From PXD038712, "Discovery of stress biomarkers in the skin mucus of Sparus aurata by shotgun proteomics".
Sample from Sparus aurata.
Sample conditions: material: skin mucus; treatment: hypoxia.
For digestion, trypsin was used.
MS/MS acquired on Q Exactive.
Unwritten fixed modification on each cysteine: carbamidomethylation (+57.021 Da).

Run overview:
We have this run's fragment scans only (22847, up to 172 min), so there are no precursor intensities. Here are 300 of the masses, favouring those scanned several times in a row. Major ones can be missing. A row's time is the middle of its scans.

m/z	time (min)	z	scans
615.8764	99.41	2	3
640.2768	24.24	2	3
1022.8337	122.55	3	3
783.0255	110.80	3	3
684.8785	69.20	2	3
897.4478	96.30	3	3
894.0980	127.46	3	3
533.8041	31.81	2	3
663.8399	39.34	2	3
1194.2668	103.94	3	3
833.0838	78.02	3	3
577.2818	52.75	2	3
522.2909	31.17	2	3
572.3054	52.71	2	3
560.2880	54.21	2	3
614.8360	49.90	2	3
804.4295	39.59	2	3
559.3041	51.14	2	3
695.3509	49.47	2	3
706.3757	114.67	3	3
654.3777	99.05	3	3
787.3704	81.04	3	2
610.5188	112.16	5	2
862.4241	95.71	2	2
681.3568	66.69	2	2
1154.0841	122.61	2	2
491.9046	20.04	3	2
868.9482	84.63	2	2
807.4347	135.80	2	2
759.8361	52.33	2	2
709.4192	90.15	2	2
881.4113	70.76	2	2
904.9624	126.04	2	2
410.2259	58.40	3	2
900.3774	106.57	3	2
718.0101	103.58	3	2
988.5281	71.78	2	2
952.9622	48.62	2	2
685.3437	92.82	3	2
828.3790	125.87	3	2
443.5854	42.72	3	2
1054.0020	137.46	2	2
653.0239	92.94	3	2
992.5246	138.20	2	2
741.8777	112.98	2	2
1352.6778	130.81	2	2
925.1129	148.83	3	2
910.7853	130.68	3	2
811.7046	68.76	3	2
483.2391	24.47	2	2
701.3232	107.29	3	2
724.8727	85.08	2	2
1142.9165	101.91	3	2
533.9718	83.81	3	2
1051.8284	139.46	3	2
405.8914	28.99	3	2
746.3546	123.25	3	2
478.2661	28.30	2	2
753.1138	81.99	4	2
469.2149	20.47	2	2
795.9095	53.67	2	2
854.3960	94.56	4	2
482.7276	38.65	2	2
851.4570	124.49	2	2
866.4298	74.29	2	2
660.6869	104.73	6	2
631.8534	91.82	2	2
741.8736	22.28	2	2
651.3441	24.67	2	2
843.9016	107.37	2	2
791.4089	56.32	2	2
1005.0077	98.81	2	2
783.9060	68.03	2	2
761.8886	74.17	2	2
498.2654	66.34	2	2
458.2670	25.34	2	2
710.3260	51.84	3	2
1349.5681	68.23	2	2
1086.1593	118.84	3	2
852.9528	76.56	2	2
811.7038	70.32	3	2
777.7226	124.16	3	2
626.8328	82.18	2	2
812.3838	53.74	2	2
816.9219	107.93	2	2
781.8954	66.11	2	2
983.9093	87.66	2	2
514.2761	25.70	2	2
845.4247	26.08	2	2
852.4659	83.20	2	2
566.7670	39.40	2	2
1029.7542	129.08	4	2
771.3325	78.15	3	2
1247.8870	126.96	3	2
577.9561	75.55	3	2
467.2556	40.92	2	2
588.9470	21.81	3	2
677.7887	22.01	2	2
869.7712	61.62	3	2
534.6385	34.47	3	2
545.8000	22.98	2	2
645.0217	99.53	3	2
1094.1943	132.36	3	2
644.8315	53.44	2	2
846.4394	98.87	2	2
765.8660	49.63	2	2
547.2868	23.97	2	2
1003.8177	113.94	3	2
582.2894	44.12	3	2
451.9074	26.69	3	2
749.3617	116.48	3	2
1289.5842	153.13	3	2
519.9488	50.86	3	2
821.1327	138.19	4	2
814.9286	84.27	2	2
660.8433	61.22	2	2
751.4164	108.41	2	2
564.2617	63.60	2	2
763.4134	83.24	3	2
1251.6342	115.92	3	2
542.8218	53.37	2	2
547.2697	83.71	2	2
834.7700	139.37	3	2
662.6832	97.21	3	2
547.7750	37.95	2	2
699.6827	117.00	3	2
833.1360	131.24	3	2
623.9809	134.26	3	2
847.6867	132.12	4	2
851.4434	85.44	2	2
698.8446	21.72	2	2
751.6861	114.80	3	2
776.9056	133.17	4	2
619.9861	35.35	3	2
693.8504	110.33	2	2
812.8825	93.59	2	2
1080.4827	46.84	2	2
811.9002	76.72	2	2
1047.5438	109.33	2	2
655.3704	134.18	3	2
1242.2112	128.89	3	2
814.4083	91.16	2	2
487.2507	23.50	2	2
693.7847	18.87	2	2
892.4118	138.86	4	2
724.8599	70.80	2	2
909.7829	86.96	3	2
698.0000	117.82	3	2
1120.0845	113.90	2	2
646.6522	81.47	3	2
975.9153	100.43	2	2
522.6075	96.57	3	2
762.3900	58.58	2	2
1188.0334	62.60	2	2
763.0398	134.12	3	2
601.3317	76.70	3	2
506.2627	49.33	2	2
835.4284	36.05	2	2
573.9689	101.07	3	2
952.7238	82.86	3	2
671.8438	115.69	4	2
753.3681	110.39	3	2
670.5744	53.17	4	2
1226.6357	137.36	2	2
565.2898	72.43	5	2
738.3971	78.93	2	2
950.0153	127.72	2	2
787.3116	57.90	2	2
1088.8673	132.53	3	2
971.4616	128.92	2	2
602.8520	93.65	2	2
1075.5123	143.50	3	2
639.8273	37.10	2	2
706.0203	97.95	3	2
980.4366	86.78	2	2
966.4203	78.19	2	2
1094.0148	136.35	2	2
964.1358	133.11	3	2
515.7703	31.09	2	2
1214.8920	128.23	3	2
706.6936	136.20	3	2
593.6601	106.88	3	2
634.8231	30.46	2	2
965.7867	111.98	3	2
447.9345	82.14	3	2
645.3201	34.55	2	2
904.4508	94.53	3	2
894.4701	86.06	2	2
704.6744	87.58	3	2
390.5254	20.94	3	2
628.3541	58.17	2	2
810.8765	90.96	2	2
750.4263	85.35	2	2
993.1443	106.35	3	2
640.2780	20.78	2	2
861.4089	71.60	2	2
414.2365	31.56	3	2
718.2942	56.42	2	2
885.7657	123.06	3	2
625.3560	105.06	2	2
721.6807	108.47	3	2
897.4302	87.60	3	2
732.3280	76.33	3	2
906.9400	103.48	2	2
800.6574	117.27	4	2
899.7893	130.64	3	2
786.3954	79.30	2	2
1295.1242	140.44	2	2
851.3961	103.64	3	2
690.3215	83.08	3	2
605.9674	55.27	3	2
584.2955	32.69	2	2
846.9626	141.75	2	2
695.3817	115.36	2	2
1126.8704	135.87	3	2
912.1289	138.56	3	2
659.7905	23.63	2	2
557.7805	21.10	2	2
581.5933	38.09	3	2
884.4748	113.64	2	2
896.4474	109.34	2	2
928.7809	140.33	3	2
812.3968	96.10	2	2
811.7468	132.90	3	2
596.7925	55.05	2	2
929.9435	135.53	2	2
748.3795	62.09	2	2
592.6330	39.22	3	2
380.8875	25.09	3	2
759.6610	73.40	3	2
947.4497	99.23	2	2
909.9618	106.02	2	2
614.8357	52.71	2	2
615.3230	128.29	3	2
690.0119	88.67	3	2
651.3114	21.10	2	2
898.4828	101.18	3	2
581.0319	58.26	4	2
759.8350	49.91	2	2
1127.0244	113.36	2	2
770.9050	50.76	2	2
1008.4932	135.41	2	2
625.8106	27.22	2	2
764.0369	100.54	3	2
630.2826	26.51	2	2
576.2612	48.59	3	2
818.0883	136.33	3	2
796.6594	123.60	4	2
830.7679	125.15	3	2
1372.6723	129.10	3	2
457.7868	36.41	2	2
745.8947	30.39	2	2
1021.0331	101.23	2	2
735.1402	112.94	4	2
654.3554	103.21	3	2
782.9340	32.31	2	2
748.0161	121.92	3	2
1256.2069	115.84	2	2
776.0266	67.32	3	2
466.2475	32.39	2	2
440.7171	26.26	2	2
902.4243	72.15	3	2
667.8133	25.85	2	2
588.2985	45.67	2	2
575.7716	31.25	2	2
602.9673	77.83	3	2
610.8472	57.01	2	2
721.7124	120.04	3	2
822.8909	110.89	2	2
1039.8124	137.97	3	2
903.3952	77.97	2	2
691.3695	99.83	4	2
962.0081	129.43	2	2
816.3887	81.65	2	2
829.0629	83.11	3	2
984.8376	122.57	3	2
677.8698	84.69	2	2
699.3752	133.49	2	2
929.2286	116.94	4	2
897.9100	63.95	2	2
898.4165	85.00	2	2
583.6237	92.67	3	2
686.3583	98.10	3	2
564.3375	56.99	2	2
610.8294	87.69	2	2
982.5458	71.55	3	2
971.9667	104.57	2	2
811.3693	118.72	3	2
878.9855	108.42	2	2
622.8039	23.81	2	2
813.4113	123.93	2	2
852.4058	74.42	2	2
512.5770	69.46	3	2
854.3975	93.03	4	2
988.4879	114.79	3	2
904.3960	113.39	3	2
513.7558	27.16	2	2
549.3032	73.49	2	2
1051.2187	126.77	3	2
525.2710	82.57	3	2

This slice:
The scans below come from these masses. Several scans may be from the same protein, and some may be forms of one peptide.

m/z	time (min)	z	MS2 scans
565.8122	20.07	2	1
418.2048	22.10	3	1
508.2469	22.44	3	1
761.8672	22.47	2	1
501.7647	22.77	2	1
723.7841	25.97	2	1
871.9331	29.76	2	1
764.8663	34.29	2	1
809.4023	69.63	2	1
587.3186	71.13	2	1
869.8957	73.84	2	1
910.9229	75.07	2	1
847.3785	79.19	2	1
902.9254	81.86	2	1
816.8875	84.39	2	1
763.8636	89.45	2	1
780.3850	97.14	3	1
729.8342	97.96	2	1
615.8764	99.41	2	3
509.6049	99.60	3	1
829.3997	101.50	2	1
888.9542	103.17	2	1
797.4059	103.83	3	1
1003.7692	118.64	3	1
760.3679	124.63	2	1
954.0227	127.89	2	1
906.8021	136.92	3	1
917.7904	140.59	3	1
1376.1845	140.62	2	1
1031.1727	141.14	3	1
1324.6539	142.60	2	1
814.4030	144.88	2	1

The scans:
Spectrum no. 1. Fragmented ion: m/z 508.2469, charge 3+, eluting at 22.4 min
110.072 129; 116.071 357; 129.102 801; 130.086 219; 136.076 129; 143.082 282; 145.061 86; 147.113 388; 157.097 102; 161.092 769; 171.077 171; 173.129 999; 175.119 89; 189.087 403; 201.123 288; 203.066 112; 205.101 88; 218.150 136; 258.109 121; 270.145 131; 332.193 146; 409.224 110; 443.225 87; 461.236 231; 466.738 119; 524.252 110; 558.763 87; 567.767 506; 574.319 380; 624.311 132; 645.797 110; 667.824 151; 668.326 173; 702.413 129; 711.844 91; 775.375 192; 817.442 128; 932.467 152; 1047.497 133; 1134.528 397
Peptide matches: {"TSSLSDDDKLENAK": "high, 99%"}
What each peak is:
- 129.102: y1-H2O
- 130.086: y1-NH3
- 147.113: y1
- 161.092: a2
- 171.077: b2-H2O
- 189.087: b2
- 201.123: y2-NH3
- 203.066: internal-SD
- 218.150: y2
- 258.109: b3-H2O
- 332.193: y3
- 409.224: y7(2+)
- 443.225: y4-H2O
- 461.236: y4
- 466.738: y8(2+)
- 524.252: y9(2+)
- 558.763: y10-H2O(2+)
- 567.767: y10(2+)
- 574.319: y5
- 624.311: y11(2+)
- 667.824: y12(2+)
- 668.326: y12(2+) M+1
- 702.413: y6
- 817.442: y7
- 932.467: y8
- 1047.497: y9
- 1134.528: y10

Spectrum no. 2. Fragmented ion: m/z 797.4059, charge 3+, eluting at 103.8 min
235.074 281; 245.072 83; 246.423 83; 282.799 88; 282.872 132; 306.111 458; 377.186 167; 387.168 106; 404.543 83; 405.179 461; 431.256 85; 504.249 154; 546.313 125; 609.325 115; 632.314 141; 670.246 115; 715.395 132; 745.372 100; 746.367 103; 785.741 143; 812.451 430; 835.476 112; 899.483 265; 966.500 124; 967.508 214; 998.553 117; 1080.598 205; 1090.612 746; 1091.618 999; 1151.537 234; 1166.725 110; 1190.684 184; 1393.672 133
Peptide matches: {"KDVSSLDSFGNLEVSPPVTVN[Deamidated]GK": "medium, 75%"}
What each peak is:
- 632.314: b12(2+)
- 715.395: y7
- 745.372: b7
- 746.367: b14(2+)
- 812.451: y8
- 899.483: y9
- 998.553: y10

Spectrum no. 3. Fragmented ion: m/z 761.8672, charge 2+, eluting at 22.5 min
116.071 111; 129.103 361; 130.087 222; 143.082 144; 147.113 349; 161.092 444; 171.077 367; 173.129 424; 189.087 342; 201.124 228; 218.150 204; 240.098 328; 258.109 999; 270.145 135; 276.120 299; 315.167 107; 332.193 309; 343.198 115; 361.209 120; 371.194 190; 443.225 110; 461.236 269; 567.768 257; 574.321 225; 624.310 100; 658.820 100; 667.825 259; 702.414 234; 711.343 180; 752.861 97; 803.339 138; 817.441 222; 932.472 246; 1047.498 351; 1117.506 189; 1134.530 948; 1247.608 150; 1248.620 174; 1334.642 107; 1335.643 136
The same neutral mass as scan 1, at another charge and at about the same time. The peaks in common include that scan's y6, y7, y8, y9, y10, y10(2+), y11(2+) and y12(2+).
Peptide matches: {"TSSLSDDDKLENAK": "high, 99%"}
What each peak is:
- 129.103: y1-H2O
- 130.087: y1-NH3
- 147.113: y1
- 161.092: a2
- 171.077: b2-H2O
- 189.087: b2
- 201.124: y2-NH3
- 218.150: y2
- 258.109: b3-H2O
- 276.120: b3
- 315.167: y3-NH3
- 332.193: y3
- 371.194: b4-H2O
- 443.225: y4-H2O
- 461.236: y4
- 567.768: y10(2+)
- 574.321: y5
- 624.310: y11(2+)
- 658.820: y12-H2O(2+)
- 667.825: y12(2+)
- 702.414: y6
- 711.343: y13(2+)
- 752.861: p-H2O(2+)
- 817.441: y7
- 932.472: y8
- 1047.498: y9
- 1117.506: y10-NH3
- 1134.530: y10
- 1247.608: y11
- 1248.620: y11 M+1
- 1334.642: y12
- 1335.643: y12 M+1

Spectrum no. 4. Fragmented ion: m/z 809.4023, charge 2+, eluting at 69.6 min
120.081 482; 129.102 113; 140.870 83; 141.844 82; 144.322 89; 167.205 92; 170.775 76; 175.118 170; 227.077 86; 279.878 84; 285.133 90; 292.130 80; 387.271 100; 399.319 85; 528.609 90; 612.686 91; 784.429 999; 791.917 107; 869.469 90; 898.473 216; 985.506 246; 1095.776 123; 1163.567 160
Peptide matches: {"LGFSNNSNPGQDLVR": "fairly high, 90%"}
What each peak is:
- 120.081: imm(F)
- 175.118: y1
- 292.130: internal-GFS
- 387.271: y3
- 784.429: y7
- 898.473: y8
- 985.506: y9

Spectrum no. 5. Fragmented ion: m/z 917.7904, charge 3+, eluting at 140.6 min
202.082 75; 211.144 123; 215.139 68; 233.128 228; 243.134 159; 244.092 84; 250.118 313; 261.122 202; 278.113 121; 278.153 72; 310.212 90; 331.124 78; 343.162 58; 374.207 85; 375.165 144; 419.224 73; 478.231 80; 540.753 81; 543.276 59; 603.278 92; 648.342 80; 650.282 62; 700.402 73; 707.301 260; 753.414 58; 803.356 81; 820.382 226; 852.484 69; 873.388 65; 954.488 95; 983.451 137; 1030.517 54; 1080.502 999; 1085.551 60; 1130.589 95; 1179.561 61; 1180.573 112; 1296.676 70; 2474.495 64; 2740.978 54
Peptide matches: {"NYPIVLSNEVLSNEVPYLGGDAEMK": "high, 99%"}
What each peak is:
- 202.082: internal-SN
- 211.144: internal-PI
- 233.128: internal-YP-CO
- 244.092: internal-NE
- 250.118: a2
- 261.122: internal-YP
- 278.113: b2
- 278.153: y2
- 310.212: internal-PIV
- 331.124: internal-SNE
- 343.162: internal-NEV
- 374.207: internal-YPI
- 375.165: b3
- 478.231: y4
- 540.753: y10(2+)
- 603.278: internal-PYLGGD
- 650.282: y6
- 700.402: b6
- 707.301: y7
- 803.356: y8-NH3
- 820.382: y8
- 983.451: y9
- 1030.517: b9
- 1080.502: y10
- 1179.561: y11

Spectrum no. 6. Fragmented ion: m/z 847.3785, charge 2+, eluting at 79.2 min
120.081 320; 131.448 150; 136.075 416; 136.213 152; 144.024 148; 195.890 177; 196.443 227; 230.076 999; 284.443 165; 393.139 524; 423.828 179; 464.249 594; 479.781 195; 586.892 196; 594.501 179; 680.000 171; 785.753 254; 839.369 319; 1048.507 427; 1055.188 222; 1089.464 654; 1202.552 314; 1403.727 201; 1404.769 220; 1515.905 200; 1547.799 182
Peptide matches: {"DNYVLSYTCNPGYK": "fairly high, 90%"}
What each peak is:
- 136.075: imm(Y)
- 230.076: b2
- 393.139: b3
- 464.249: y4
- 839.369: y7
- 1089.464: y9
- 1202.552: y10

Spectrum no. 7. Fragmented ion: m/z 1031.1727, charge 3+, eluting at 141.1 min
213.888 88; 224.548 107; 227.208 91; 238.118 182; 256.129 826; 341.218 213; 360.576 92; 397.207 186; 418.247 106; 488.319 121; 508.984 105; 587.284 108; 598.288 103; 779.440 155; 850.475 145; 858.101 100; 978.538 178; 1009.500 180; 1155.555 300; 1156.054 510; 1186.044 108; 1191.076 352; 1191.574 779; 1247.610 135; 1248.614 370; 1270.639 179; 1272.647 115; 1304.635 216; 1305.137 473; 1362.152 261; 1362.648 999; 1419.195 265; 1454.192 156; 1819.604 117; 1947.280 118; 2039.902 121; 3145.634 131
Peptide matches: {"SPAIDNLAYEYEREGLYEQAYQLLSR": "high, 99%"}
What each peak is:
- 238.118: b3-H2O
- 256.129: b3
- 397.207: internal-PAID
- 488.319: y4
- 598.288: b6
- 779.440: y6
- 850.475: y7
- 978.538: y8
- 1009.500: y16(2+)
- 1155.555: y18(2+)
- 1156.054: y18(2+) M+1
- 1191.076: y19(2+)
- 1191.574: y19(2+) M+1
- 1247.610: y20(2+)
- 1270.639: y10
- 1304.635: y21(2+)
- 1305.137: y21(2+) M+1
- 1362.152: y22(2+)

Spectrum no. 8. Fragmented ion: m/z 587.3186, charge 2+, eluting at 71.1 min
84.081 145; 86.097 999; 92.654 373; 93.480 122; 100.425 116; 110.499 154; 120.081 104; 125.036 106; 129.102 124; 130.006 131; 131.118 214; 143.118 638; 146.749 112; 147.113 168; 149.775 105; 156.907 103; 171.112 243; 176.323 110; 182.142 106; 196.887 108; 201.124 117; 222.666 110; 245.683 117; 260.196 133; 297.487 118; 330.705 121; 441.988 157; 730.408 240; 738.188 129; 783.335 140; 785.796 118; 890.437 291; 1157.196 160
Peptide matches: {"GILCGNEGILK": "high, 99%"}
What each peak is:
- 84.081: imm(K-NH3)
- 86.097: imm(L/I)
- 129.102: y1-H2O
- 143.118: a2
- 147.113: y1
- 171.112: b2
- 260.196: y2
- 730.408: y7
- 783.335: b8-H2O
- 890.437: y8

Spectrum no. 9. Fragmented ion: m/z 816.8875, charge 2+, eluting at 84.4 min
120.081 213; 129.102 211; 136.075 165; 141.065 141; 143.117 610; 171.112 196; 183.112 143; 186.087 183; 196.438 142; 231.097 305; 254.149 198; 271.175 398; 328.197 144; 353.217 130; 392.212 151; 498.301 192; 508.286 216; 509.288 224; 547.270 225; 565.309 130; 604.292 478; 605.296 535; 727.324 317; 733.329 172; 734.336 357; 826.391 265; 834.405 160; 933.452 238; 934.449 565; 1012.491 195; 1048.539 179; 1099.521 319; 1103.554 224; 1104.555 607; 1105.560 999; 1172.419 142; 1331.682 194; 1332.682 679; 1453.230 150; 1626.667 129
Peptide matches: {"IGTDFSSVVGYDGSTK": "fairly high, 90%"}
What each peak is:
- 120.081: imm(F)
- 129.102: y1-H2O
- 136.075: imm(Y)
- 143.117: a2
- 171.112: b2
- 254.149: b3-H2O
- 392.212: y4
- 727.324: y7
- 826.391: y8
- 1012.491: y10
- 1099.521: y11

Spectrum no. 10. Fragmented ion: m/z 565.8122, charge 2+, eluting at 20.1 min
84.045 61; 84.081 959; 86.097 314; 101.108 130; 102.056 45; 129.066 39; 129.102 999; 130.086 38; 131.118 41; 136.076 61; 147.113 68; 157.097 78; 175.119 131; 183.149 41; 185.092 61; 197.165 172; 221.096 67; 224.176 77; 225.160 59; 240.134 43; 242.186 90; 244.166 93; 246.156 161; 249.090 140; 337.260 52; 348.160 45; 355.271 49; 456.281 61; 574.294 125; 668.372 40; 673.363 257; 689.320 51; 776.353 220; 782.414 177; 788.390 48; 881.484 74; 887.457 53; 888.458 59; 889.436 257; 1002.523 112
Peptide matches: {"KLLSDQAEAR": "high, 99%"}
What each peak is:
- 84.045: imm(E-H2O)
- 84.081: imm(K-NH3)
- 86.097: imm(L/I)
- 101.108: a1
- 102.056: imm(E)
- 175.119: y1
- 224.176: b2-H2O
- 225.160: b2-NH3
- 242.186: b2
- 246.156: y2
- 337.260: b3-H2O
- 355.271: b3
- 574.294: y5
- 689.320: y6
- 776.353: y7
- 889.436: y8
- 1002.523: y9
Another precursor seems to contribute: KLVDPTTAQR, 2+, precursor 564.82. Ions: b4 456.281, y6 673.363, y7 788.390, y8 887.457

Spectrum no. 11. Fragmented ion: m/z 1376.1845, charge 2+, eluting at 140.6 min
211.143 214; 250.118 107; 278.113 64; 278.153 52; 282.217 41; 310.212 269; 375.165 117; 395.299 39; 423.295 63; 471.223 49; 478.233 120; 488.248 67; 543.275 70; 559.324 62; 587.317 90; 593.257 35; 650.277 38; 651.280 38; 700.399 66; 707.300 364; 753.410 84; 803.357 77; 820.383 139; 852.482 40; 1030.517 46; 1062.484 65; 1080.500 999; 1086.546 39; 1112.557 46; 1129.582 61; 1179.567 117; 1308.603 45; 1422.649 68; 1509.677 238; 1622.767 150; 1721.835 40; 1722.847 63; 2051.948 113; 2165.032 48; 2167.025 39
Same neutral mass as scan 5, at another charge and at about the same time. Shared peaks include that scan's b9, y2, y4, y6, y7, y8, y10 and y11.
Peptide matches: {"NYPIVLSNEVLSNEVPYLGGDAEMK": "high, 99%"}
What each peak is:
- 211.143: internal-PI
- 250.118: a2
- 278.113: b2
- 278.153: y2
- 310.212: internal-PIV
- 375.165: b3
- 423.295: internal-PIVL
- 471.223: b4-NH3
- 478.233: y4
- 488.248: b4
- 559.324: a5
- 587.317: b5
- 593.257: y5
- 650.277: y6
- 700.399: b6
- 707.300: y7
- 803.357: y8-NH3
- 820.383: y8
- 1030.517: b9
- 1062.484: y10-H2O
- 1080.500: y10
- 1112.557: b10-NH3
- 1129.582: b10
- 1179.567: y11
- 1308.603: y12
- 1422.649: y13
- 1509.677: y14
- 1622.767: y15
- 1721.835: y16
- 1722.847: y16 M+1
- 2051.948: y19
- 2165.032: y20

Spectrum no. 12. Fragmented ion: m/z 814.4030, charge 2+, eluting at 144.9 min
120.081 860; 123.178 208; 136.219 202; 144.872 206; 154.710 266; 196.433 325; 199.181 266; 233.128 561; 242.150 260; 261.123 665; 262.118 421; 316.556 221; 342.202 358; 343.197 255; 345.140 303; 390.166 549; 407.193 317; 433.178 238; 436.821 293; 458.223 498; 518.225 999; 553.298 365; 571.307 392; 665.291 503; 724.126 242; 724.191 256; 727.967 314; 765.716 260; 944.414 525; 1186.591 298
Peptide matches: unknown

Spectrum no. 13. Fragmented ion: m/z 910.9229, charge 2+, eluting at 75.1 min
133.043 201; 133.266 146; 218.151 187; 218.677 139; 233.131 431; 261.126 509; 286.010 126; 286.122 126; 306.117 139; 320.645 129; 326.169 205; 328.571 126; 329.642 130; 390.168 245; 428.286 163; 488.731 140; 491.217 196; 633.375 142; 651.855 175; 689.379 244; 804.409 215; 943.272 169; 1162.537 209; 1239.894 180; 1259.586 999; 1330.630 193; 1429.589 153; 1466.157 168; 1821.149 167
Peptide matches: {"M[Oxidation]IETAPWGDDQATIEK": "high, 99%"}
What each peak is:
- 233.131: a2
- 261.126: b2
- 326.169: b3-CH4SO
- 390.168: b3
- 488.731: y9(2+)
- 491.217: b4
- 689.379: y6
- 804.409: y7
- 1162.537: y10
- 1259.586: y11
- 1330.630: y12

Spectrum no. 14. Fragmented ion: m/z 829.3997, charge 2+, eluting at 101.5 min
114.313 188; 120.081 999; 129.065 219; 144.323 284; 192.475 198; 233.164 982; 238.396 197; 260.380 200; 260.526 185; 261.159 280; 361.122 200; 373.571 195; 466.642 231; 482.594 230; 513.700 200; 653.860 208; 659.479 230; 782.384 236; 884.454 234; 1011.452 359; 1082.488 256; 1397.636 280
Peptide matches: {"FISDIANDALQYCK": "fairly high, 90%"}
What each peak is:
- 120.081: imm(F)
- 233.164: a2
- 261.159: b2
- 782.384: y6
- 1011.452: y8
- 1082.488: y9
- 1397.636: y12

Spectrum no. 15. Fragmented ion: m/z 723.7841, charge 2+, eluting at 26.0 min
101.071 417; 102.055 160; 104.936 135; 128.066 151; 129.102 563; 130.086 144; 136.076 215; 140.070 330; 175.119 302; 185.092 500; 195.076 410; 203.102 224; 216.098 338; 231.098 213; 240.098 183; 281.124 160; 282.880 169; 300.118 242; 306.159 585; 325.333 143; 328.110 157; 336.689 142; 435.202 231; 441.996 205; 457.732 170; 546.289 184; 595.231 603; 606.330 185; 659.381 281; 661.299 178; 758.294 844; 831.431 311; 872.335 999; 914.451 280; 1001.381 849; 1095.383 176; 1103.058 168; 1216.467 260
Peptide matches: {"ETSQENYCEMR": "high, 99%"}
What each peak is:
- 101.071: imm(Q)
- 102.055: a1
- 136.076: imm(Y)
- 175.119: y1
- 203.102: a2
- 216.098: internal-SQ
- 231.098: b2
- 300.118: b3-H2O
- 306.159: y2
- 435.202: y3
- 595.231: y4
- 758.294: y5
- 872.335: y6
- 1001.381: y7
- 1216.467: y9

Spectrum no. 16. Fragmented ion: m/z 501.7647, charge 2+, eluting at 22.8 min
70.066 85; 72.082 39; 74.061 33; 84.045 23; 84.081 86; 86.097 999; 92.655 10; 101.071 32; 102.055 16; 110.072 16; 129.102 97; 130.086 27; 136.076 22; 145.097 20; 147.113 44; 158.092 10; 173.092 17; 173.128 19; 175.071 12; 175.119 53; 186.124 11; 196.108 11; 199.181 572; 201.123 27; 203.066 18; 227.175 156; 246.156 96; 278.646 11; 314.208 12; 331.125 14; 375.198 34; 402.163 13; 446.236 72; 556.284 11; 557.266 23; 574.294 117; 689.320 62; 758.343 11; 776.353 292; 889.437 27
Compared with scan 10, the neutral mass is about 128.09 Da lighter. The peaks in common include scan 10's y1, y2, y5, y6, y7 and y8. Moved by the same mass: scan 10's b3 to 227.175 (b2 here).
Peptide matches: {"LLSDQAEAR": "high, 99%"}
What each peak is:
- 84.045: imm(E-H2O)
- 86.097: imm(L/I)
- 101.071: imm(Q)
- 102.055: imm(E)
- 158.092: y1-NH3
- 173.128: internal-LS-CO
- 175.071: internal-SD-CO
- 175.119: y1
- 199.181: a2
- 201.123: internal-LS
- 203.066: internal-SD
- 227.175: b2
- 246.156: y2
- 278.646: y5-H2O(2+)
- 314.208: b3
- 331.125: internal-SDQ
- 375.198: y3
- 402.163: internal-SDQA
- 446.236: y4
- 556.284: y5-H2O
- 557.266: y5-NH3
- 574.294: y5
- 689.320: y6
- 758.343: y7-H2O
- 776.353: y7
- 889.437: y8

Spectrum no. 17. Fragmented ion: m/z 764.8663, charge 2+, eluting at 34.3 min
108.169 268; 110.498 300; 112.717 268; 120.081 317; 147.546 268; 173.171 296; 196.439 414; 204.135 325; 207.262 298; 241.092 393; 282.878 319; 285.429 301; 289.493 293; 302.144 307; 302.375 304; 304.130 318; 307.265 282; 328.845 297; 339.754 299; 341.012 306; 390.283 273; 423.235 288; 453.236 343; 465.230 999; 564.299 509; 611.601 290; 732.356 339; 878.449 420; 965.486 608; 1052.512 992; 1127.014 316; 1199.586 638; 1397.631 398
Peptide matches: {"SGGGAFSSSVQVSSSGK": "fairly high, 90%"}
What each peak is:
- 120.081: imm(F)
- 204.135: y2
- 241.092: b4-H2O
- 465.230: y5
- 564.299: y6
- 878.449: y9
- 965.486: y10
- 1052.512: y11
- 1199.586: y12

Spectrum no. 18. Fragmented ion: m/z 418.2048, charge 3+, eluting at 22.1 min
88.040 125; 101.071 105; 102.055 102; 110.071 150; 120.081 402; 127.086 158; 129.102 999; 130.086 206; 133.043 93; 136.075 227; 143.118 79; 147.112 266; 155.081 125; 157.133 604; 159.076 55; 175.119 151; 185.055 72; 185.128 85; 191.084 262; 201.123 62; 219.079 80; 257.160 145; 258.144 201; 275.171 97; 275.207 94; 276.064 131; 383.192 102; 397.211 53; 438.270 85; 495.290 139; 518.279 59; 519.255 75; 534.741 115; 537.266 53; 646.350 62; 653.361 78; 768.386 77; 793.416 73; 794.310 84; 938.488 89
Peptide matches: {"ALCDFKQDQK": "high, 99%"}
What each peak is:
- 88.040: imm(D)
- 101.071: imm(Q)
- 120.081: imm(F)
- 129.102: y1-H2O
- 130.086: y1-NH3
- 133.043: imm(C(cam))
- 147.112: y1
- 157.133: a2
- 185.128: b2
- 257.160: y2-H2O
- 258.144: y2-NH3
- 275.171: y2
- 397.211: y6(2+)
- 519.255: internal-DFKQ
- 534.741: y8(2+)
- 646.350: y5
- 793.416: y6

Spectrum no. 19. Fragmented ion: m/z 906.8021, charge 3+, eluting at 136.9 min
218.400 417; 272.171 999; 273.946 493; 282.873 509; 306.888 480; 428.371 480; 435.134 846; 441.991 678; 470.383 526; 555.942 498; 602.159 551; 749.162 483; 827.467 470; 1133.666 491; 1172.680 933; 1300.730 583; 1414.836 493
Peptide matches: {"EYCQPVLTEGQLQGEALLAAFKPR": "low, 60%"}
What each peak is:
- 272.171: y2
- 435.134: b3-H2O
- 1172.680: y11
- 1300.730: y12

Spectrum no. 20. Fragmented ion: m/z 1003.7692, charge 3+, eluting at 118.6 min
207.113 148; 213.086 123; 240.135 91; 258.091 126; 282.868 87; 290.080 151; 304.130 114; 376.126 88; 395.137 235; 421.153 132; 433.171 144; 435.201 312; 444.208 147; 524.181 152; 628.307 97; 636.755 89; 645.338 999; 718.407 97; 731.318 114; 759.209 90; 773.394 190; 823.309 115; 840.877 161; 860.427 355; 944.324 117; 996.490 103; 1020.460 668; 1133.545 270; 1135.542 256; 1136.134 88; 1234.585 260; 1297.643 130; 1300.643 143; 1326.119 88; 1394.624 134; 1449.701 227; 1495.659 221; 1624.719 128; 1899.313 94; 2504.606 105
Peptide matches: {"AYCEPCYINTLETCTICSQPIMER": "high, 99%"}
What each peak is:
- 207.113: a2
- 258.091: internal-PC
- 290.080: internal-CE
- 376.126: internal-CSQ
- 395.137: b3
- 421.153: internal-PCY
- 435.201: y3
- 524.181: b4
- 628.307: y5-NH3
- 645.338: y5
- 773.394: y6
- 860.427: y7
- 944.324: b7
- 1020.460: y8
- 1133.545: y9
- 1234.585: y10
- 1394.624: y11
- 1495.659: y12
- 1624.719: y13

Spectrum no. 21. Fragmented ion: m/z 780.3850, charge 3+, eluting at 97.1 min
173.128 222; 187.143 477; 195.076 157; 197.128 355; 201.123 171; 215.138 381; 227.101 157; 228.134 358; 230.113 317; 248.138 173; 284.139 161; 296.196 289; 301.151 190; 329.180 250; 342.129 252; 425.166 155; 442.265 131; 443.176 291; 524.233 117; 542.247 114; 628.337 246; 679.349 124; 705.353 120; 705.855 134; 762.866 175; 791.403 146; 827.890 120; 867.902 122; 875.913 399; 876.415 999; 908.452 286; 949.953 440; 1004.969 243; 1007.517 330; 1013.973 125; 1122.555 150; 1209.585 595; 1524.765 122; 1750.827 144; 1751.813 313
Peptide matches: {"ITVQFPEDTVSDVTQNRFDK": "high, 99%"}
What each peak is:
- 173.128: internal-TV-CO
- 187.143: a2
- 197.128: b2-H2O
- 201.123: internal-TV
- 215.138: b2
- 227.101: internal-PE
- 228.134: internal-VQ
- 230.113: internal-TQ
- 296.196: b3-H2O
- 329.180: internal-TVQ
- 342.129: internal-PED
- 442.265: b4
- 443.176: internal-PEDT
- 542.247: internal-PEDTV
- 679.349: y5
- 705.353: y12(2+)
- 705.855: y12(2+) M+1
- 762.866: y13(2+)
- 875.913: y15(2+)
- 908.452: y7
- 1004.969: y17-NH3(2+)
- 1007.517: y8
- 1122.555: y9
- 1209.585: y10
- 1750.827: y15

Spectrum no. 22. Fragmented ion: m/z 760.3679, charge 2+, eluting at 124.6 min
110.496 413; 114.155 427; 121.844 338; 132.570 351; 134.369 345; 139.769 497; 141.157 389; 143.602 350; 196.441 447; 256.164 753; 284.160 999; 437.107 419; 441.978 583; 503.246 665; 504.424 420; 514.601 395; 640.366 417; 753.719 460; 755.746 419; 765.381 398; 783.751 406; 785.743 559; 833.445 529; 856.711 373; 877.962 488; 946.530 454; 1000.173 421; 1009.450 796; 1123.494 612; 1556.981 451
Peptide matches: {"[Acetyl]-AGLINFEDENEVK": "fairly high, 90%"}
What each peak is:
- 256.164: a3
- 284.160: b3
- 1009.450: y8
- 1123.494: y9

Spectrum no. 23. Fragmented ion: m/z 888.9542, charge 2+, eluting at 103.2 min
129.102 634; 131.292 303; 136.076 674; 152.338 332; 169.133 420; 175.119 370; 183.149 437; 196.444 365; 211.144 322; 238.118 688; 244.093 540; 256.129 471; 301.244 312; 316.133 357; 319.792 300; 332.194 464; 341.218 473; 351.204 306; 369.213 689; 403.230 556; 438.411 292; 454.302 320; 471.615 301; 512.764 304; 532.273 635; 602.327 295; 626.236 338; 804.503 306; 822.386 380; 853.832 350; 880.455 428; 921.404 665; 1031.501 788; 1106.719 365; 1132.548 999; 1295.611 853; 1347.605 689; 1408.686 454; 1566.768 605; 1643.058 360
Peptide matches: {"LPGTIYTAAEEVEAAGGK": "fairly high, 90%"}
What each peak is:
- 129.102: y1-H2O
- 136.076: imm(Y)
- 183.149: a2
- 211.144: b2
- 238.118: internal-PGT-H2O
- 256.129: internal-PGT
- 332.194: y4
- 341.218: a4
- 351.204: b4-H2O
- 369.213: b4
- 403.230: y5
- 532.273: y6
- 1031.501: y11
- 1132.548: y12
- 1295.611: y13
- 1408.686: y14
- 1566.768: y16

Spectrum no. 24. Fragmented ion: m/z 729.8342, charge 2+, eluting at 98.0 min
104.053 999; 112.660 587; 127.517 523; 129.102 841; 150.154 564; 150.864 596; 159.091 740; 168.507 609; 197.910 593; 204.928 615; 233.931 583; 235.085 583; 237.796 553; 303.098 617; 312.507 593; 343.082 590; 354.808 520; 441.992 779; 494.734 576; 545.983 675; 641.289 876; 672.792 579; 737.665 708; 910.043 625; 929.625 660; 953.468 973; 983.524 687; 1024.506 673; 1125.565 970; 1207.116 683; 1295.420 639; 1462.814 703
Peptide matches: {"MSDTAAQLESFMK": "fairly high, 90%"}
What each peak is:
- 104.053: imm(M)
- 129.102: y1-H2O
- 641.289: y5
- 953.468: y8
- 1024.506: y9
- 1125.565: y10

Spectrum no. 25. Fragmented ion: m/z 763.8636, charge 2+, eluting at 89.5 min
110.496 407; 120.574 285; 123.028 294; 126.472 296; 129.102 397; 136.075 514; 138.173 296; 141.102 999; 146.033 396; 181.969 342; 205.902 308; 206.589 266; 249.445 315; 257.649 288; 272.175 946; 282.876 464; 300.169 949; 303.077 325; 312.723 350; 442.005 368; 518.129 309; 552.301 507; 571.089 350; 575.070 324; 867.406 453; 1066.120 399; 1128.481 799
Peptide matches: {"IWVTCDEAYELK": "fairly high, 90%"}
What each peak is:
- 129.102: y1-H2O
- 136.075: imm(Y)
- 272.175: a2
- 300.169: b2
- 552.301: y4
- 867.406: y7
- 1128.481: y9

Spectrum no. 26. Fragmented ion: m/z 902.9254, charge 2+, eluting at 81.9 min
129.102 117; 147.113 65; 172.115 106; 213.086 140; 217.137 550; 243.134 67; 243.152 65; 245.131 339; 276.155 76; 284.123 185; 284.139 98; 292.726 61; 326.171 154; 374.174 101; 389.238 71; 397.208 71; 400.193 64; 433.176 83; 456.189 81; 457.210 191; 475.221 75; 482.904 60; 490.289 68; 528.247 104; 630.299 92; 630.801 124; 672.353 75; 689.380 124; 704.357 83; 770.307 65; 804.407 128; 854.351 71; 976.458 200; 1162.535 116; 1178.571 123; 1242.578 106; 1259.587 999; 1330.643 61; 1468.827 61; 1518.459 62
Compared with scan 13, this peptide measures about 16.00 Da lighter. Shared peaks include that scan's y6, y7, y10 and y11. Shifted by that mass: that scan's b2 to 245.131, b3 to 374.174, b4 to 475.221.
Peptide matches: {"MIETAPWGDDQATIEK": "high, 99%"}
What each peak is:
- 129.102: y1-H2O
- 147.113: y1
- 217.137: a2
- 243.134: internal-IE
- 245.131: b2
- 276.155: y2
- 284.139: internal-PW
- 374.174: b3
- 389.238: y3
- 456.189: internal-PWGD
- 457.210: b4-H2O
- 475.221: b4
- 490.289: y4
- 528.247: b5-H2O
- 630.299: y11(2+)
- 630.801: y11(2+) M+1
- 672.353: y6-NH3
- 689.380: y6
- 804.407: y7
- 976.458: y9
- 1162.535: y10
- 1259.587: y11

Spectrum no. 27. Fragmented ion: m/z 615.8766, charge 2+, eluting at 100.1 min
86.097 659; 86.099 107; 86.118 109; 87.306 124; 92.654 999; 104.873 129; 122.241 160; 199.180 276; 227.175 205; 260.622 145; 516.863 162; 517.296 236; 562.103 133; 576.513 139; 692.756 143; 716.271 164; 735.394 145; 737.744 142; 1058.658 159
Peptide matches: {"ILIGVAFPTATK": "fairly high, 90%"}
What each peak is:
- 86.097: imm(L/I)
- 199.180: a2
- 227.175: b2
- 517.296: y5
- 735.394: y7

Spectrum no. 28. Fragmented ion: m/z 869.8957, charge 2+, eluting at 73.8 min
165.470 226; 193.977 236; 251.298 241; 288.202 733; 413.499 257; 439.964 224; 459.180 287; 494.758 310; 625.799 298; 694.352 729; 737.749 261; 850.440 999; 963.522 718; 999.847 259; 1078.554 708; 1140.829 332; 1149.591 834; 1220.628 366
Peptide matches: {"SDDSNAADIGVYQDIR": "fairly high, 90%"}
What each peak is:
- 288.202: y2
- 694.352: y5
- 850.440: y7
- 963.522: y8
- 1078.554: y9
- 1149.591: y10
- 1220.628: y11

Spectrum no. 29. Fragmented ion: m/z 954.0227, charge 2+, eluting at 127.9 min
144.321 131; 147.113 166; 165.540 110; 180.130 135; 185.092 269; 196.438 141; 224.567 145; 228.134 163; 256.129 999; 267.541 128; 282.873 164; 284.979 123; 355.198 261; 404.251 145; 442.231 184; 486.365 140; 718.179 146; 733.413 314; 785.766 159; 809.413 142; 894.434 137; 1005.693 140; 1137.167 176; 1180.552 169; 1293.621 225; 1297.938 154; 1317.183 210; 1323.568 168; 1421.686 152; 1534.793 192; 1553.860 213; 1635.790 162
Peptide matches: {"[Acetyl]-AAAVSPEHFNNLQLLLK": "high, 99%"}
What each peak is:
- 147.113: y1
- 185.092: b2
- 228.134: a3
- 256.129: b3
- 355.198: b4
- 442.231: b5
- 486.365: y4
- 733.413: y12(2+)
- 1293.621: b12
- 1421.686: b13

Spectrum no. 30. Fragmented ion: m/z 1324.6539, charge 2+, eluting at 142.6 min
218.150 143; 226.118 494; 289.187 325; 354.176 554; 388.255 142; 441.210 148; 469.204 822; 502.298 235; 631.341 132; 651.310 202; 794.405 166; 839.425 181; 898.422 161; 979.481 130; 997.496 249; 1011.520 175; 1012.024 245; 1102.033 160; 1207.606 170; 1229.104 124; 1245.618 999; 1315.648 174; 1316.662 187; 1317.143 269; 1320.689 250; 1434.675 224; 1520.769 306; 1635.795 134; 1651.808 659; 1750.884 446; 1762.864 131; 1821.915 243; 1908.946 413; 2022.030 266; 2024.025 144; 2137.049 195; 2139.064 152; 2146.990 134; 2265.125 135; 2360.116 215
Peptide matches: {"ASAGPPTEVQGLQGRASAGPPTEEQGR": "low, 60%"}
What each peak is:
- 1229.104: b26-NH3(2+)
- 1245.618: y25(2+)
- 1315.648: p-H2O(2+)
- 1520.769: b16
- 1635.795: y16-H2O
- 1821.915: y18-NH3
- 2265.125: y22

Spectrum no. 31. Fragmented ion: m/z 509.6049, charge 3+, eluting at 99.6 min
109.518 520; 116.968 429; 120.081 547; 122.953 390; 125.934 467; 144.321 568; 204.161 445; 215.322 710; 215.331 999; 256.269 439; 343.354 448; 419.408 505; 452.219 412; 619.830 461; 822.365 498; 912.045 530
Peptide matches: {"TLQSWRRFYNR": "low, 60%"}
What each peak is:
- 120.081: imm(F)
- 452.219: y3
- 619.830: b9(2+)

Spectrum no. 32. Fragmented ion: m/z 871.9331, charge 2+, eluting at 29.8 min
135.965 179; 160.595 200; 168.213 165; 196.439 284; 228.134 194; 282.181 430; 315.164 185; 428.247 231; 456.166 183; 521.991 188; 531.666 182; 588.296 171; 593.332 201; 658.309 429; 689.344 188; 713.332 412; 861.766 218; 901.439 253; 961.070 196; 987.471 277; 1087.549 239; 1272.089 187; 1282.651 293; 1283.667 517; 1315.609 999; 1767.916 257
Peptide matches: {"NLSYQVHREAPGSER": "low, 60%"}
What each peak is:
- 228.134: b2
- 315.164: b3
- 901.439: y8

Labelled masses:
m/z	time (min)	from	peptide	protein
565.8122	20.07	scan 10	KLLSDQAEAR	RPL19
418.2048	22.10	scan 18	ALCDFKQDQK	DSP
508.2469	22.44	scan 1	TSSLSDDDKLENAK	PLS3
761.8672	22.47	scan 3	TSSLSDDDKLENAK	PLS3
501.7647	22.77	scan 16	LLSDQAEAR	RPL19
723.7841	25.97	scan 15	ETSQENYCEMR	LMO7
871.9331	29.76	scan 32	NLSYQVHREAPGSER (uncertain)	CTNND1, if the peptide is right
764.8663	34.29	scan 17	SGGGAFSSSVQVSSSGK	Keratin 18a, tandem duplicate 1 (A0A671U6B7) (or a close relative)
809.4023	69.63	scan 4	LGFSNNSNPGQDLVR	ELMO3
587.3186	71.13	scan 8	GILCGNEGILK	DSP
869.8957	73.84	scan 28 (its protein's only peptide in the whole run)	SDDSNAADIGVYQDIR	PRKCD (rests on one peptide)
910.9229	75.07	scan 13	M[Oxidation]IETAPWGDDQATIEK	DSP
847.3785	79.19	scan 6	DNYVLSYTCNPGYK	Sushi domain-containing protein (A0A671VW49)
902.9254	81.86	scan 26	MIETAPWGDDQATIEK	DSP
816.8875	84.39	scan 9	IGTDFSSVVGYDGSTK	PITRM1
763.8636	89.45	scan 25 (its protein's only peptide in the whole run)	IWVTCDEAYELK	Sushi domain-containing protein (A0A671UK80) (rests on one peptide)
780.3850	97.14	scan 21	ITVQFPEDTVSDVTQNRFDK	ITIH2
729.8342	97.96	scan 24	MSDTAAQLESFMK	PITRM1
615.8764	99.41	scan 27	ILIGVAFPTATK	PADI1
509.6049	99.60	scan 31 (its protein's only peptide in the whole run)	TLQSWRRFYNR (uncertain)	FZD7, if the peptide is right (rests on one peptide)
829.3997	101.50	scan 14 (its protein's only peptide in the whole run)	FISDIANDALQYCK	TAF10 (rests on one peptide)
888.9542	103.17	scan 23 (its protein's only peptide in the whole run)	LPGTIYTAAEEVEAAGGK	HSDL2 (rests on one peptide)
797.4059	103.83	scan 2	KDVSSLDSFGNLEVSPPVTVN[Deamidated]GK (uncertain)	PADI1, if the peptide is right
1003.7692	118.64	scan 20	AYCEPCYINTLETCTICSQPIMER	LPP
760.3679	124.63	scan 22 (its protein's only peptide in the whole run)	[Acetyl]-AGLINFEDENEVK	COA7 (rests on one peptide)
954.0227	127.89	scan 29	[Acetyl]-AAAVSPEHFNNLQLLLK	COMMD9
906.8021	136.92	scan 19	EYCQPVLTEGQLQGEALLAAFKPR (uncertain)	GAN, if the peptide is right
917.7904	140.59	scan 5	NYPIVLSNEVLSNEVPYLGGDAEMK	PADI1
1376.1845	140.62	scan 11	NYPIVLSNEVLSNEVPYLGGDAEMK	PADI1
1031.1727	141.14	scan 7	SPAIDNLAYEYEREGLYEQAYQLLSR	TRADD
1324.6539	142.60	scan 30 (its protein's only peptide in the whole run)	ASAGPPTEVQGLQGRASAGPPTEEQGR (uncertain)	Uncharacterized protein (A0A671X6J1), if the peptide is right (rests on one peptide)
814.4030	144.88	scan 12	unknown	-

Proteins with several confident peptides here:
- Scans 5, 11 and 27: 2 peptides of protein-arginine deiminase (PADI1, A0A671YIK1). These scans cover residues 252-276 and 456-467 of its 696 residues. Scan 2 may belong here too.
- Scans 8, 13, 18 and 26: 3 peptides of Desmoplakin (DSP, A0A671Y523). These scans cover residues 198-213 and 466-486 of its 2715 residues.
- Scans 9 and 24: 2 peptides of Presequence protease, mitochondrial (PITRM1, A0A671YWV9). These scans cover residues 368-383 and 786-798 of its 1025 residues.
- Scans 10 and 16: 2 peptides of Ribosomal protein L19 (RPL19, A0A671W369). These scans cover residues 153-162 of its 197 residues.